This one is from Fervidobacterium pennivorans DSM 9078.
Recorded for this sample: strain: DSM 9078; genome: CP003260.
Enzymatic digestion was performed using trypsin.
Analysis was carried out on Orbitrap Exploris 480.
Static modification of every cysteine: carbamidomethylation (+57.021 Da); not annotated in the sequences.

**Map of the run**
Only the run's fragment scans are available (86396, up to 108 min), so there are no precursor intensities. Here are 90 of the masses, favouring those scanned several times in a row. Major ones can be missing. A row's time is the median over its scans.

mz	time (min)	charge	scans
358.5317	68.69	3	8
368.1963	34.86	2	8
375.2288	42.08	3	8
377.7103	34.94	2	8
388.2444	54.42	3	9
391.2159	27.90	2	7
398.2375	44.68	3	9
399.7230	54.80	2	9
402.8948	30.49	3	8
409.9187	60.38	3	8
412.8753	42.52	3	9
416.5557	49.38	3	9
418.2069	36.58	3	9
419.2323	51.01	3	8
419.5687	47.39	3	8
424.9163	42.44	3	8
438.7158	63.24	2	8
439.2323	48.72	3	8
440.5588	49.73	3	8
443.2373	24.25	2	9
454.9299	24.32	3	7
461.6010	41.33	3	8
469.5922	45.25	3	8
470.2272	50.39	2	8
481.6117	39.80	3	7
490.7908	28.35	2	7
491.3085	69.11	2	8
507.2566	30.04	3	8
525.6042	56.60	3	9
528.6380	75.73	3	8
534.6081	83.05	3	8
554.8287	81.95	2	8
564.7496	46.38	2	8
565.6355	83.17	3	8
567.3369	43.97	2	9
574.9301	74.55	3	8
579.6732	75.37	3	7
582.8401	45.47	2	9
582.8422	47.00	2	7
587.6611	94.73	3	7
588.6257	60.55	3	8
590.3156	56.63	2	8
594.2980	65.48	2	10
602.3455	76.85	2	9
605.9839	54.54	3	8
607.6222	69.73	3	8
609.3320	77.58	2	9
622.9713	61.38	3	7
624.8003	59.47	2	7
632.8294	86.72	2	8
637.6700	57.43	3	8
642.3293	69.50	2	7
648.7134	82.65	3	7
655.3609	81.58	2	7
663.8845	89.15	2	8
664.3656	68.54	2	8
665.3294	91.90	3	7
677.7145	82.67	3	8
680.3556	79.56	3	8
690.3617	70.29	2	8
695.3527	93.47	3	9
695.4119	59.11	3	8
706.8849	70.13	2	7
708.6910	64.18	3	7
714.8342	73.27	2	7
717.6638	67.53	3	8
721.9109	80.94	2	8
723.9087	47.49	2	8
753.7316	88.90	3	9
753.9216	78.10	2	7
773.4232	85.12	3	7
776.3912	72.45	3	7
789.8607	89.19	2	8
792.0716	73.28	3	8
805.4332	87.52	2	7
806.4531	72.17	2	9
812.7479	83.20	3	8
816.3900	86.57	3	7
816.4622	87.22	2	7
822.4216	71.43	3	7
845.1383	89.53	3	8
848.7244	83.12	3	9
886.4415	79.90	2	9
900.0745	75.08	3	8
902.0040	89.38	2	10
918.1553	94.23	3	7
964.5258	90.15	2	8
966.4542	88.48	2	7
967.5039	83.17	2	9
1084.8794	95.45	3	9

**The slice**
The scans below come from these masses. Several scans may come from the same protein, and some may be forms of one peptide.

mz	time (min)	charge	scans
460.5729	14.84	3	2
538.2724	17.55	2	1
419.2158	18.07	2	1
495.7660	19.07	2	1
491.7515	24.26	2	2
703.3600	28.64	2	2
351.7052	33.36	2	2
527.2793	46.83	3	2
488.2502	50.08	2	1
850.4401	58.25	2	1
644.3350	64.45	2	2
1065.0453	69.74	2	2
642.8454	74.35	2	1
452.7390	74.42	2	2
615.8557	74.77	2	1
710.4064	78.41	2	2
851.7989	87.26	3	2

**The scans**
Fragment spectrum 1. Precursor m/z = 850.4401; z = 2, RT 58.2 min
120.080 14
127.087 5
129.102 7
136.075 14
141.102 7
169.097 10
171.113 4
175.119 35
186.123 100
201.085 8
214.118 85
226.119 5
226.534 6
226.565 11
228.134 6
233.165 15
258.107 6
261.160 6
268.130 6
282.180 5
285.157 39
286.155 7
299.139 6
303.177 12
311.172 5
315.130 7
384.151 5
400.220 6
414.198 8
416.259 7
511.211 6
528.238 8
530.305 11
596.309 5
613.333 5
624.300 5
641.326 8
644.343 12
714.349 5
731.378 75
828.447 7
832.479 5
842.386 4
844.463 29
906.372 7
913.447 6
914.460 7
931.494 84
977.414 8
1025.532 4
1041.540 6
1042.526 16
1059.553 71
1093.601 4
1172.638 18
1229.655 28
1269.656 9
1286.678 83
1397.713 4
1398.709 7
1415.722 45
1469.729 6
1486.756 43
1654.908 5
Assignments: 175.119 is y1 | 303.177 is y2 | 416.259 is y3 | 530.305 is y4 | 644.343 is y5 | 731.378 is y6 | 844.463 is y7 | 931.494 is y8 | 1059.553 is y9 | 1172.638 is y10 | 1229.655 is y11 | 1286.678 is y12 | 1415.722 is y13 | 1486.756 is y14 | 214.118 is b2 | 285.157 is b3 | 414.198 is b4 | 528.238 is b6 | 641.326 is b7 | 714.349 is y6-NH3 | 914.460 is y8-NH3 | 1041.540 is y9-H2O | 1042.526 is y9-NH3 | 1269.656 is y12-NH3 | 1469.729 is y14-NH3 | 268.130 is b3-NH3 | 511.211 is b6-NH3 | 624.300 is b7-NH3 | 186.123 is a2 | 613.333 is a7 | 171.113 is internal VA | 201.085 is internal AE | 228.134 is internal NL | 258.107 is internal AEG | 315.130 is internal AEGG
Candidates: {"NVAEGGLQSISNNLQR": "very strong"}

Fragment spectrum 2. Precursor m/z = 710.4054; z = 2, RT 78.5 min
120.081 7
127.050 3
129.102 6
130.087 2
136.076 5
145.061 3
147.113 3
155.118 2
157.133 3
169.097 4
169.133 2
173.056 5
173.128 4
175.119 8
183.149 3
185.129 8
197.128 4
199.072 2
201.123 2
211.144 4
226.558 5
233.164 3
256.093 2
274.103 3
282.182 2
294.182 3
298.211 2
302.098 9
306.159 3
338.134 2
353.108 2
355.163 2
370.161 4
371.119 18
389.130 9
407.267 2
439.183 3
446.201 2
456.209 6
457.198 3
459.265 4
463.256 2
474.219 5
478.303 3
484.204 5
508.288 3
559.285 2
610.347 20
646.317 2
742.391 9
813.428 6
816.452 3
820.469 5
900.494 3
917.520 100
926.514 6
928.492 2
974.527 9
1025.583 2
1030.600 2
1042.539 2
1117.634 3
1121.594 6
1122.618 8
Assignments: no ion series assigned
Candidates: none found

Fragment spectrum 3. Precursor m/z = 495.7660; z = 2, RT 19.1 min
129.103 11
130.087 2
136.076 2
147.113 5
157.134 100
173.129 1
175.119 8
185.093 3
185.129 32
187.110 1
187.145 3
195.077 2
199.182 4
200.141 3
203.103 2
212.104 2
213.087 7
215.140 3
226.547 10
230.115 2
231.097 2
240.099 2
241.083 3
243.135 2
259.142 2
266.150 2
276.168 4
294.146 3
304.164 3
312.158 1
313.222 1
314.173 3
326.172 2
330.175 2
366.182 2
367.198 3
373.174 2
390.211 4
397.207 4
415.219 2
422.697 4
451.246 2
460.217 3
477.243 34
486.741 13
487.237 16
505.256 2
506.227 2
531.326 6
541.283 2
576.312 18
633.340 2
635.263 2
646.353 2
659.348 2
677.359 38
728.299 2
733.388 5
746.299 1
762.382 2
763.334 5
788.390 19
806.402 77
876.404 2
Assignments: 175.119 is y1 | 276.168 is y2 | 390.211 is y3 | 477.243 is y4 | 576.312 is y5 | 677.359 is y6 | 806.402 is y7 | 185.129 is b2 | 314.173 is b3 | 415.219 is b4 | 259.142 is y2-NH3 | 460.217 is y4-NH3 | 659.348 is y6-H2O | 330.175 is y6-H2O 2+ | 788.390 is y7-H2O | 451.246 is y8-H2O 2+ | 397.207 is b4-H2O | 157.134 is a2 | 187.110 is internal VS | 203.103 is internal ET-CO | 213.087 is internal ET-H2O | 215.140 is internal IE-CO | 231.097 is internal ET | 243.135 is internal IE
Candidates: {"AIETVSNTR": "very strong"}

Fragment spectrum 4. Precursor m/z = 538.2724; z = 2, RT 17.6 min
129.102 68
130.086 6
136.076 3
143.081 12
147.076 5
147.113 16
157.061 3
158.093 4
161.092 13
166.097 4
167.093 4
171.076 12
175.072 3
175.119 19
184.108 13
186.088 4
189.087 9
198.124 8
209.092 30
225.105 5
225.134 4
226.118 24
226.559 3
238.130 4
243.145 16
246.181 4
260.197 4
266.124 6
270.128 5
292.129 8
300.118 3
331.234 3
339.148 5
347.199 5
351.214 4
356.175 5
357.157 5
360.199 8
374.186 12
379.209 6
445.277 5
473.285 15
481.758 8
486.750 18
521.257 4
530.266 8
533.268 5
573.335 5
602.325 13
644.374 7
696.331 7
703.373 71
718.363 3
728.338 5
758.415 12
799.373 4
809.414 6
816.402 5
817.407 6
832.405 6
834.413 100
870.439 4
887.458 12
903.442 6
Assignments: 147.113 is y1 | 260.197 is y2 | 331.234 is y3 | 445.277 is y4 | 573.335 is y5 | 644.374 is y6 | 758.415 is y7 | 887.458 is y8 | 189.087 is b2 | 129.102 is y1-H2O | 130.086 is y1-NH3 | 870.439 is y8-NH3 | 171.076 is b2-H2O | 300.118 is b3-H2O | 161.092 is a2
Candidates: {"STENAQNALK": "very strong"}

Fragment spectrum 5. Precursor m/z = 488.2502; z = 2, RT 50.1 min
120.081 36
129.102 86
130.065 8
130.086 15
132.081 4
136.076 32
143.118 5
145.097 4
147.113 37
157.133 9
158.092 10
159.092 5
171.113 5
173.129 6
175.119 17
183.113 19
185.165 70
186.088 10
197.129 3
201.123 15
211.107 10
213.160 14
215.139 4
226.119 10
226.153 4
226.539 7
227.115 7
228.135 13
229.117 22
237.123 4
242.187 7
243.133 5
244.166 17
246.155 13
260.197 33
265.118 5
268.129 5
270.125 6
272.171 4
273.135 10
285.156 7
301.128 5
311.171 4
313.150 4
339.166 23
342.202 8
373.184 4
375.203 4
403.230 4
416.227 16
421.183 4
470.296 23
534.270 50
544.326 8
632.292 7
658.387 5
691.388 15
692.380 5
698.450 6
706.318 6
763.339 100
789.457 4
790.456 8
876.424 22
Assignments: 421.183 is y3 | 534.270 is y4 | 706.318 is y6 | 763.339 is y7 | 876.424 is y8 | 213.160 is b2 | 185.165 is a2 | 242.187 is a3 | 228.135 is internal LGG
Candidates: {"VLGGDIRDM": "very strong"}

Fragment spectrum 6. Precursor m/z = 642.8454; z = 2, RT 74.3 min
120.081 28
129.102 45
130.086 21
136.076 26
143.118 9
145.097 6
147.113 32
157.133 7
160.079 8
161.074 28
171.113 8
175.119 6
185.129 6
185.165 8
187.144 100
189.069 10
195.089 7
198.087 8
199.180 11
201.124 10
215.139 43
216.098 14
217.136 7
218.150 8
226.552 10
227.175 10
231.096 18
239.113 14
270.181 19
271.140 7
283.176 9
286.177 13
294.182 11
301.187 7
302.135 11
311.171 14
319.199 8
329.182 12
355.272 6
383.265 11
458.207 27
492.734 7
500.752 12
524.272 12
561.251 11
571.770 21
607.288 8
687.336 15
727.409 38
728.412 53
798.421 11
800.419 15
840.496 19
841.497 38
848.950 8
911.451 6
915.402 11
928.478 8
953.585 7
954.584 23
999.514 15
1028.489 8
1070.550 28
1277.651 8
Assignments: 147.113 is y1 | 294.182 is y2 | 524.272 is y4 | 687.336 is y5 | 800.419 is y6 | 928.478 is y7 | 999.514 is y8 | 1070.550 is y9 | 215.139 is b2 | 286.177 is b3 | 129.102 is y1-H2O | 130.086 is y1-NH3 | 911.451 is y7-NH3 | 187.144 is a2 | 271.140 is internal AAQ | 120.081 is F immonium | 136.076 is Y immonium
Candidates: {"TLAAQLYTEFK": "very strong"}
Another precursor seems to contribute: GGTLILPTLSGPR (2+), giving 175.119 is y1 | 216.098 is b3 | 329.182 is b4 | 727.409 is y7 | 840.496 is y8 | 953.585 is y9

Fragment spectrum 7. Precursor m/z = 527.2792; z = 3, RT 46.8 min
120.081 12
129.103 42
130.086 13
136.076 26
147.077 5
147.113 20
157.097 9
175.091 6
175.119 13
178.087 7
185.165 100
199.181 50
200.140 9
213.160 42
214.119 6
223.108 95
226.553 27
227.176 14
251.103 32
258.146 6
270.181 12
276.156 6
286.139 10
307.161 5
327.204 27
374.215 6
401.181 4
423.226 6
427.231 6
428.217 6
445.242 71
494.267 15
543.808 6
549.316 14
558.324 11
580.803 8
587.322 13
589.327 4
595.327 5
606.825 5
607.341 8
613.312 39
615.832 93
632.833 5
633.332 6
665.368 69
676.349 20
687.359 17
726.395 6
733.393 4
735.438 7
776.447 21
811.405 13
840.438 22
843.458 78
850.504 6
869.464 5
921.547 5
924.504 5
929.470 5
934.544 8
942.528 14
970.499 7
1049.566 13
Assignments: 175.119 is y1 | 374.215 is y4 | 494.267 is y9 2+ | 543.808 is y10 2+ | 587.322 is y11 2+ | 615.832 is y12 2+ | 665.368 is y13 2+ | 251.103 is b2 | 869.464 is y8-NH3 | 970.499 is y9-NH3 | 606.825 is y12-H2O 2+ | 223.108 is a2 | 136.076 is Y immonium
Candidates: {"SYVGSVTNRLEGAAR": "very strong"}
Another precursor seems to contribute: IISSQDAQKLAFEK (3+), giving 147.113 is y1 | 227.176 is b2 | 276.156 is y2 | 423.226 is y3 | 735.438 is y6 | 934.544 is y8 | 1049.566 is y9

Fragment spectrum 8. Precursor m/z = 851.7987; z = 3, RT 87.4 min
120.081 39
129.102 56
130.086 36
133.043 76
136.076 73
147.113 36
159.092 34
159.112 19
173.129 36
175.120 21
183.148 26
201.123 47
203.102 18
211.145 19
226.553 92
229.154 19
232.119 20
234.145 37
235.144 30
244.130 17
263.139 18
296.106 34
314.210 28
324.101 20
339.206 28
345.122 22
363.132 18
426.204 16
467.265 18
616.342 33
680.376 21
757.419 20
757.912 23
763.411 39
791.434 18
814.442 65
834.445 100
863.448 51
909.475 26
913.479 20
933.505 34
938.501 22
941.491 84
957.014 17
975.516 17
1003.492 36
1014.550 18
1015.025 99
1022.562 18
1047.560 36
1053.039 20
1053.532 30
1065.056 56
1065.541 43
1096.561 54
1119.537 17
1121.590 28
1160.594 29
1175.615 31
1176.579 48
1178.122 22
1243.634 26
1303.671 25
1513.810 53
Assignments: 175.120 is y1 | 616.342 is y6 | 763.411 is y7 | 834.445 is y8 | 933.505 is y9 | 467.265 is y9 2+ | 1047.560 is y10 | 1175.615 is y11 | 1303.671 is y12 | 1513.810 is y14 | 757.419 is y14 2+ | 426.204 is b4-NH3 | 909.475 is b9-H2O | 1022.562 is b10-H2O | 339.206 is internal PIQ | 680.376 is internal PIQQNV | 120.081 is F immonium
Candidates: {"QVQSLAQATIPIQQNVAFGAIAER": "strong"}

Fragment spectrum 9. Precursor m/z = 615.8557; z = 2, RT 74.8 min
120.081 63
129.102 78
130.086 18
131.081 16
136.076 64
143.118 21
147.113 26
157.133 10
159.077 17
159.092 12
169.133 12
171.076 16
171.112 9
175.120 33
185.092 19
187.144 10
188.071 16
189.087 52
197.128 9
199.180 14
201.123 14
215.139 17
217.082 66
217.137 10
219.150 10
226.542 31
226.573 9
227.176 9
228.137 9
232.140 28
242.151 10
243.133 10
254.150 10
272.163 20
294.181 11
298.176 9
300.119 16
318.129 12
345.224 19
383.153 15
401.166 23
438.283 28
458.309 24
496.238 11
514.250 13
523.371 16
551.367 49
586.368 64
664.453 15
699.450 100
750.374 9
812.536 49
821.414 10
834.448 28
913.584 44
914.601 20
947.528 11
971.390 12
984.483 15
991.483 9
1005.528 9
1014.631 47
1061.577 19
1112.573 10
Assignments: 175.120 is y1 | 232.140 is y2 | 345.224 is y3 | 458.309 is y4 | 586.368 is y5 | 699.450 is y6 | 812.536 is y7 | 913.584 is y8 | 1014.631 is y9 | 217.082 is b2 | 318.129 is b3 | 300.119 is b3-H2O | 401.166 is b4-H2O | 514.250 is b5-H2O | 189.087 is a2
Candidates: {"SETTLIQIIGR": "very strong"}

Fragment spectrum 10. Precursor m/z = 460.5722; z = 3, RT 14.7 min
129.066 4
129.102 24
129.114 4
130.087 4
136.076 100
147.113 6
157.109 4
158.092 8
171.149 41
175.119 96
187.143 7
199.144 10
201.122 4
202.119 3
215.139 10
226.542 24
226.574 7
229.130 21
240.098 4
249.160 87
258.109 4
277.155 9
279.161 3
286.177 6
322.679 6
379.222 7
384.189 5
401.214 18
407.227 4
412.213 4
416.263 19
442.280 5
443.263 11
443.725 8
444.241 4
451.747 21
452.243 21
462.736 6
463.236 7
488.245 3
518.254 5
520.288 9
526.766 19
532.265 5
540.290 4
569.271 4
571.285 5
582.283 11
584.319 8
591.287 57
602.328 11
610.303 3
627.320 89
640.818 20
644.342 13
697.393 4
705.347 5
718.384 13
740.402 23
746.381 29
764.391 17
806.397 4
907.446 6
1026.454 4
Assignments: 175.119 is y1 | 412.213 is y6 2+ | 462.736 is y7 2+ | 526.766 is y8 2+ | 591.287 is y9 2+ | 640.818 is y10 2+ | 199.144 is b2 | 157.109 is y1-H2O | 158.092 is y1-NH3 | 705.347 is y5-NH3 | 806.397 is y6-NH3 | 907.446 is y7-NH3 | 518.254 is y8-NH3 2+ | 582.283 is y9-H2O 2+ | 171.149 is a2 | 129.114 is R immonium | 136.076 is Y immonium | 463.236 is y7 2+ isotope
Candidates: {"VVEQTTYNNRR": "very strong"}

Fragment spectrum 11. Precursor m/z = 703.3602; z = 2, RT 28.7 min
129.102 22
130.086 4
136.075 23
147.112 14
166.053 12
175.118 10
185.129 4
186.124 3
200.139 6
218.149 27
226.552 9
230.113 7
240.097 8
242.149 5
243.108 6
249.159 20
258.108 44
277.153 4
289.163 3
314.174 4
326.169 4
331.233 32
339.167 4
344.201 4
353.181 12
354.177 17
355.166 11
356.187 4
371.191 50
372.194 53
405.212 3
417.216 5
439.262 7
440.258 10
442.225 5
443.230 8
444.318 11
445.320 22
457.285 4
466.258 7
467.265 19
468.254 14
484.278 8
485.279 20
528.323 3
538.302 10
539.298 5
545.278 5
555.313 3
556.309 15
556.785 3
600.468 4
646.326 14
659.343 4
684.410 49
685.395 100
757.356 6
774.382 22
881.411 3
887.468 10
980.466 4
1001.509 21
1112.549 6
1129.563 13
Assignments: 175.118 is y1 | 289.163 is y2 | 417.216 is y3 | 545.278 is y4 | 646.326 is y5 | 774.382 is y6 | 887.468 is y7 | 1001.509 is y8 | 1129.563 is y9 | 277.153 is b2 | 405.212 is b3 | 757.356 is y6-NH3 | 1112.549 is y9-NH3 | 249.159 is a2 | 136.075 is Y immonium
Candidates: {"YLQNLQTQQNR": "very strong"}

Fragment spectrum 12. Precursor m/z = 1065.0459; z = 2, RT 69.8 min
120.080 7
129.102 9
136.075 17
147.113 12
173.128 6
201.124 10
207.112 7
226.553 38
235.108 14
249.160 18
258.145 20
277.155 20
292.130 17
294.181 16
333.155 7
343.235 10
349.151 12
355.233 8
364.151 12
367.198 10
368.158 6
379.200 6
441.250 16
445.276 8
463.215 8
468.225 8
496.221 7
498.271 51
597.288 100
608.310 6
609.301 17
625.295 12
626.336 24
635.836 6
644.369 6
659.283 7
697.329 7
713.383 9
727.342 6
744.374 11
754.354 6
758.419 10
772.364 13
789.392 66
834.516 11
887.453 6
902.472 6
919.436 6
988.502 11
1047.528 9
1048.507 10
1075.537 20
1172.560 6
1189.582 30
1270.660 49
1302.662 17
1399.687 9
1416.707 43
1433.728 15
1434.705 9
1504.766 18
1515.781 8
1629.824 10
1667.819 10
Compared with scan 4, the neutral mass is about 1053.55 Da heavier. The peaks in common include scan 4's y1, y4, y6, y7 and y8.
Assignments: 147.113 is y1 | 445.276 is y4 | 644.369 is y6 | 758.419 is y7 | 887.453 is y8 | 988.502 is y9 | 1075.537 is y10 | 1189.582 is y11 | 1302.662 is y12 | 1416.707 is y13 | 1515.781 is y14 | 1629.824 is y15 | 201.124 is b2 | 258.145 is b3 | 713.383 is b7 | 129.102 is y1-H2O | 1172.560 is y11-NH3 | 1399.687 is y13-NH3 | 597.288 is b6-NH3 | 173.128 is a2
Candidates: {"SLGLENVNLNSTENAQNALK": "very strong"}

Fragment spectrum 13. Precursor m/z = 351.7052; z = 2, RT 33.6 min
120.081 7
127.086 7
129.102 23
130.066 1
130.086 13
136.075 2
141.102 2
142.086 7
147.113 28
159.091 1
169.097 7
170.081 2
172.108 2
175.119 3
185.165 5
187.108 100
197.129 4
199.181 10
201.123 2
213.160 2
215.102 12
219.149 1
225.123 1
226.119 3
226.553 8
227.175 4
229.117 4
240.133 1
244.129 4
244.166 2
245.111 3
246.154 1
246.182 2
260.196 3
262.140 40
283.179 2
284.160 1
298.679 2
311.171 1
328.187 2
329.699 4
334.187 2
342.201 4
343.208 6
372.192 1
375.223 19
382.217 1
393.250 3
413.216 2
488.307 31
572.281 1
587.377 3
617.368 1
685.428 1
Assignments: 375.223 is y4 | 488.307 is y5 | 587.377 is y6 | 215.102 is b2 | 328.187 is b3 | 187.108 is a2 | 185.165 is internal VI-CO | 213.160 is internal VI
Candidates: {"DVIVVAS": "moderate"}

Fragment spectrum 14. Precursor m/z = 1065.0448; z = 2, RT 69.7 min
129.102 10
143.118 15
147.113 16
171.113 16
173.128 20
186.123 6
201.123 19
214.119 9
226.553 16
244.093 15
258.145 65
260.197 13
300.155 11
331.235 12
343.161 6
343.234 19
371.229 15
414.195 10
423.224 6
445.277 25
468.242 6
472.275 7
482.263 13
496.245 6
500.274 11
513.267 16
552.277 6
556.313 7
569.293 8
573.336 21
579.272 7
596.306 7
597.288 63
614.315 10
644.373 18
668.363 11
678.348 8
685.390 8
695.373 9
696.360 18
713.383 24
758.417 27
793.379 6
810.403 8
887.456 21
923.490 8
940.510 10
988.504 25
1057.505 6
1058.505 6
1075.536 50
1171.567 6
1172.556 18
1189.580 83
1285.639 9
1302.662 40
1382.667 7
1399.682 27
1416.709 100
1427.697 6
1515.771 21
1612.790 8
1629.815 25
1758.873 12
The same precursor as scan 12 and at about the same time. Shared peaks include that scan's y8, y9, y10, y11, y12, y13, y14 and y15.
Assignments: 147.113 is y1 | 260.197 is y2 | 331.235 is y3 | 445.277 is y4 | 573.336 is y5 | 644.373 is y6 | 758.417 is y7 | 887.456 is y8 | 988.504 is y9 | 1075.536 is y10 | 1189.580 is y11 | 1302.662 is y12 | 1416.709 is y13 | 1515.771 is y14 | 1629.815 is y15 | 1758.873 is y16 | 201.123 is b2 | 258.145 is b3 | 371.229 is b4 | 500.274 is b5 | 614.315 is b6 | 713.383 is b7 | 940.510 is b9 | 129.102 is y1-H2O | 556.313 is y5-NH3 | 1058.505 is y10-NH3 | 1171.567 is y11-H2O | 1172.556 is y11-NH3 | 1285.639 is y12-NH3 | 1399.682 is y13-NH3 | 1612.790 is y15-NH3 | 482.263 is b5-H2O | 596.306 is b6-H2O | 597.288 is b6-NH3 | 695.373 is b7-H2O | 696.360 is b7-NH3 | 810.403 is b8-NH3 | 923.490 is b9-NH3 | 173.128 is a2 | 343.234 is a4 | 472.275 is a5 | 685.390 is a7 | 143.118 is internal LG-CO | 171.113 is internal LG | 186.123 is internal NV-CO | 214.119 is internal NV | 244.093 is internal EN | 300.155 is internal GLE | 343.161 is internal ENV | 414.195 is internal GLEN
Candidates: {"SLGLENVNLNSTENAQNALK": "very strong"}

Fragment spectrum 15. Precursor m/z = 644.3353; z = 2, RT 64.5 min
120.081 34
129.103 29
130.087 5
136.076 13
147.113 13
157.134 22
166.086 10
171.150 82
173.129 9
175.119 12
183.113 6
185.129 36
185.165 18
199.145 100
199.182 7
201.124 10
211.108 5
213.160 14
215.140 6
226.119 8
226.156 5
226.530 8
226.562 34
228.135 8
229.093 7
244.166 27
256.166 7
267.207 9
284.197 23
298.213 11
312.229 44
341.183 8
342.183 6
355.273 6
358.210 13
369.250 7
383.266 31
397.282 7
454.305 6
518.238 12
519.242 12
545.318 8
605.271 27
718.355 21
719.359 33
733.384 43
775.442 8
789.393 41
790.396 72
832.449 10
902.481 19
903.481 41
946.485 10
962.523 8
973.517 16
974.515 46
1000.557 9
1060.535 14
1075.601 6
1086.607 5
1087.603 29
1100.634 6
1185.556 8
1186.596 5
Assignments: 175.119 is y1 | 545.318 is y4 | 733.384 is y6 | 832.449 is y7 | 946.485 is y8 | 1060.535 is y9 | 228.135 is b2 | 342.183 is b3 | 211.108 is b2-NH3
Candidates: {"INNNVGMWAIR": "strong"}
Another precursor seems to contribute: VVIAIALSCNPK (2+), giving 147.113 is y1 | 199.145 is b2 | 244.166 is y2 | 312.229 is b3 | 358.210 is y3 | 383.266 is b4 | 518.238 is y4 | 605.271 is y5 | 718.355 is y6 | 789.393 is y7 | 902.481 is y8 | 973.517 is y9

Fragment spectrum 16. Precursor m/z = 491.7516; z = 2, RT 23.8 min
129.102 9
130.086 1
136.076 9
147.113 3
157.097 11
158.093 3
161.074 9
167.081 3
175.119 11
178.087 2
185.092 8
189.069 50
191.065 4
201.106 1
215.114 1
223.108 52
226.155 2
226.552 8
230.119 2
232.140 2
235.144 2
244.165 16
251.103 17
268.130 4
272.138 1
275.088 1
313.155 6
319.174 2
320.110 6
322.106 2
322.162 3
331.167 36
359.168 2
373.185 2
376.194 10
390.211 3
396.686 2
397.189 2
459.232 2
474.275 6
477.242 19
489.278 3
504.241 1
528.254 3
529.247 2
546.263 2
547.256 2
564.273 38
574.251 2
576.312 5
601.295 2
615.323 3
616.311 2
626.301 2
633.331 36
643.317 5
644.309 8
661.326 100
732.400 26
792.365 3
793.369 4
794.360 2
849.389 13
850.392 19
Assignments: 175.119 is y1 | 390.211 is y3 | 489.278 is y4 | 576.312 is y5 | 633.331 is y6 | 732.400 is y7 | 251.103 is b2 | 158.093 is y1-NH3 | 272.138 is y2-NH3 | 373.185 is y3-NH3 | 615.323 is y6-H2O | 616.311 is y6-NH3 | 223.108 is a2 | 136.076 is Y immonium
Candidates: {"SYVGSVTNR": "very strong"}
Another precursor seems to contribute: MGMPSTGSGR (2+), giving 189.069 is b2 | 232.140 is y2 | 319.174 is y3 | 320.110 is b3 | 376.194 is y4 | 477.242 is y5 | 564.273 is y6 | 661.326 is y7 | 792.365 is y8 | 849.389 is y9

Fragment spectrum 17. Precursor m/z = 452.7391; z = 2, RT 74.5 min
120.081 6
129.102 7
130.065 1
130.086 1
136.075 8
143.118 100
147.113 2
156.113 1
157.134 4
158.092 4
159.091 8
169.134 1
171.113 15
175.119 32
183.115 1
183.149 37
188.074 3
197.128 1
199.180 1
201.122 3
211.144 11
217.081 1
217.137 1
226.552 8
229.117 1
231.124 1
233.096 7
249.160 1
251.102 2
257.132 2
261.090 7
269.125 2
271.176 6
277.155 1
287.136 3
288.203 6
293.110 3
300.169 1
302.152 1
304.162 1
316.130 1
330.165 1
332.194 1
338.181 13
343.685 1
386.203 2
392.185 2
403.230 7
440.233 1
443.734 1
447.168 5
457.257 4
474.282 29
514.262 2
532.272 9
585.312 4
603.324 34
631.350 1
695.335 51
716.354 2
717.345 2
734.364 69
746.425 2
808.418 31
Assignments: 175.119 is y1 | 288.203 is y2 | 474.282 is y3 | 603.324 is y4 | 734.364 is y5 | 171.113 is b2 | 302.152 is b3 | 158.092 is y1-NH3 | 271.176 is y2-NH3 | 457.257 is y3-NH3 | 585.312 is y4-H2O | 716.354 is y5-H2O | 717.345 is y5-NH3 | 143.118 is a2 | 443.734 is precursor-H2O 2+ | 233.096 is internal ME-CO | 261.090 is internal ME | 300.169 is internal WI | 316.130 is internal EW | 447.168 is internal MEW | 159.091 is W immonium
Candidates: {"GIMEWIR": "very strong"}

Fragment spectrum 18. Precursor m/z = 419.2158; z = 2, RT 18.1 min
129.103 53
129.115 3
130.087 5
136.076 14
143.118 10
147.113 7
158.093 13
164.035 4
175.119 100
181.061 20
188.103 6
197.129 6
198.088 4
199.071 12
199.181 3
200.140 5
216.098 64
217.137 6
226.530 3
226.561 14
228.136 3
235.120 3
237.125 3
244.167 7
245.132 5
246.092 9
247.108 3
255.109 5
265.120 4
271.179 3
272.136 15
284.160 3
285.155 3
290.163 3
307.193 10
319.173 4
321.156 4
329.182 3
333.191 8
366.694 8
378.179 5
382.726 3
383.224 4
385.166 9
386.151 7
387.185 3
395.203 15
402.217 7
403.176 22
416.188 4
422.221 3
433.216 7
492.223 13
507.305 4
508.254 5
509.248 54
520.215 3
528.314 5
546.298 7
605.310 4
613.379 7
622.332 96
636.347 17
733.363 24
Assignments: 175.119 is y1 | 395.203 is y3 | 509.248 is y4 | 622.332 is y5 | 216.098 is b2 | 329.182 is b3 | 158.093 is y1-NH3 | 321.156 is y2-NH3 | 378.179 is y3-NH3 | 492.223 is y4-NH3 | 605.310 is y5-NH3 | 733.363 is y6-NH3 | 198.088 is b2-H2O | 199.071 is b2-NH3 | 188.103 is a2 | 200.140 is internal IN-CO | 228.136 is internal IN | 285.155 is internal ING | 129.115 is R immonium | 136.076 is Y immonium
Candidates: {"SQINGYR": "strong"}

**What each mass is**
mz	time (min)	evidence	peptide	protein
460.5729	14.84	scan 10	VVEQTTYNNRR	Flagellin (H9UEF4)
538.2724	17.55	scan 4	STENAQNALK	Flagellin (H9UEF4)
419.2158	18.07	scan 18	SQINGYR	Flagellin (H9UEF4)
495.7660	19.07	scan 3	AIETVSNTR	Flagellin (H9UEF4)
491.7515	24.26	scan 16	SYVGSVTNR	Flagellin (H9UEF4)
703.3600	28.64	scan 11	YLQNLQTQQNR	Flagellin (H9UEF4)
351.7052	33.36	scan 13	DVIVVAS (uncertain)	uvrB, if the peptide is right
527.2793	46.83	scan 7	SYVGSVTNRLEGAAR	Flagellin (H9UEF4)
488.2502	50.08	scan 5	VLGGDIRDM	Flagellin (H9UEF4)
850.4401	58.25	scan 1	NVAEGGLQSISNNLQR	Flagellin (H9UEF4)
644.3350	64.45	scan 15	INNNVGMWAIR	Flagellin (H9UEF4)
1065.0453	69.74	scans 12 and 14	SLGLENVNLNSTENAQNALK	Flagellin (H9UEF4)
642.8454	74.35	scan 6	TLAAQLYTEFK	uvrB
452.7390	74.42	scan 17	GIMEWIR	Flagellin (H9UEF4)
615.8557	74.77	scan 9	SETTLIQIIGR	uvrB
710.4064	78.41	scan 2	unassigned	-
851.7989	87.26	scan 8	QVQSLAQATIPIQQNVAFGAIAER	Flagellin (H9UEF4)

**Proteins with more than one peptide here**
- Scans 1, 3, 4, 5, 7, 8, 10, 11, 12, 14, 15, 16, 17 and 18: 13 peptides of Flagellin (Ferpe_1847, H9UEF4). These scans cover residues 3-48, 51-57, 71-86, 121-140, 163-182, 187-210 and 234-240 of its 267 residues.
- Scans 6 and 9: 2 peptides of UvrABC system protein B (uvrB, H9UBP7). These scans cover residues 92-102 and 553-563 of its 691 residues. Scan 13 may belong here too.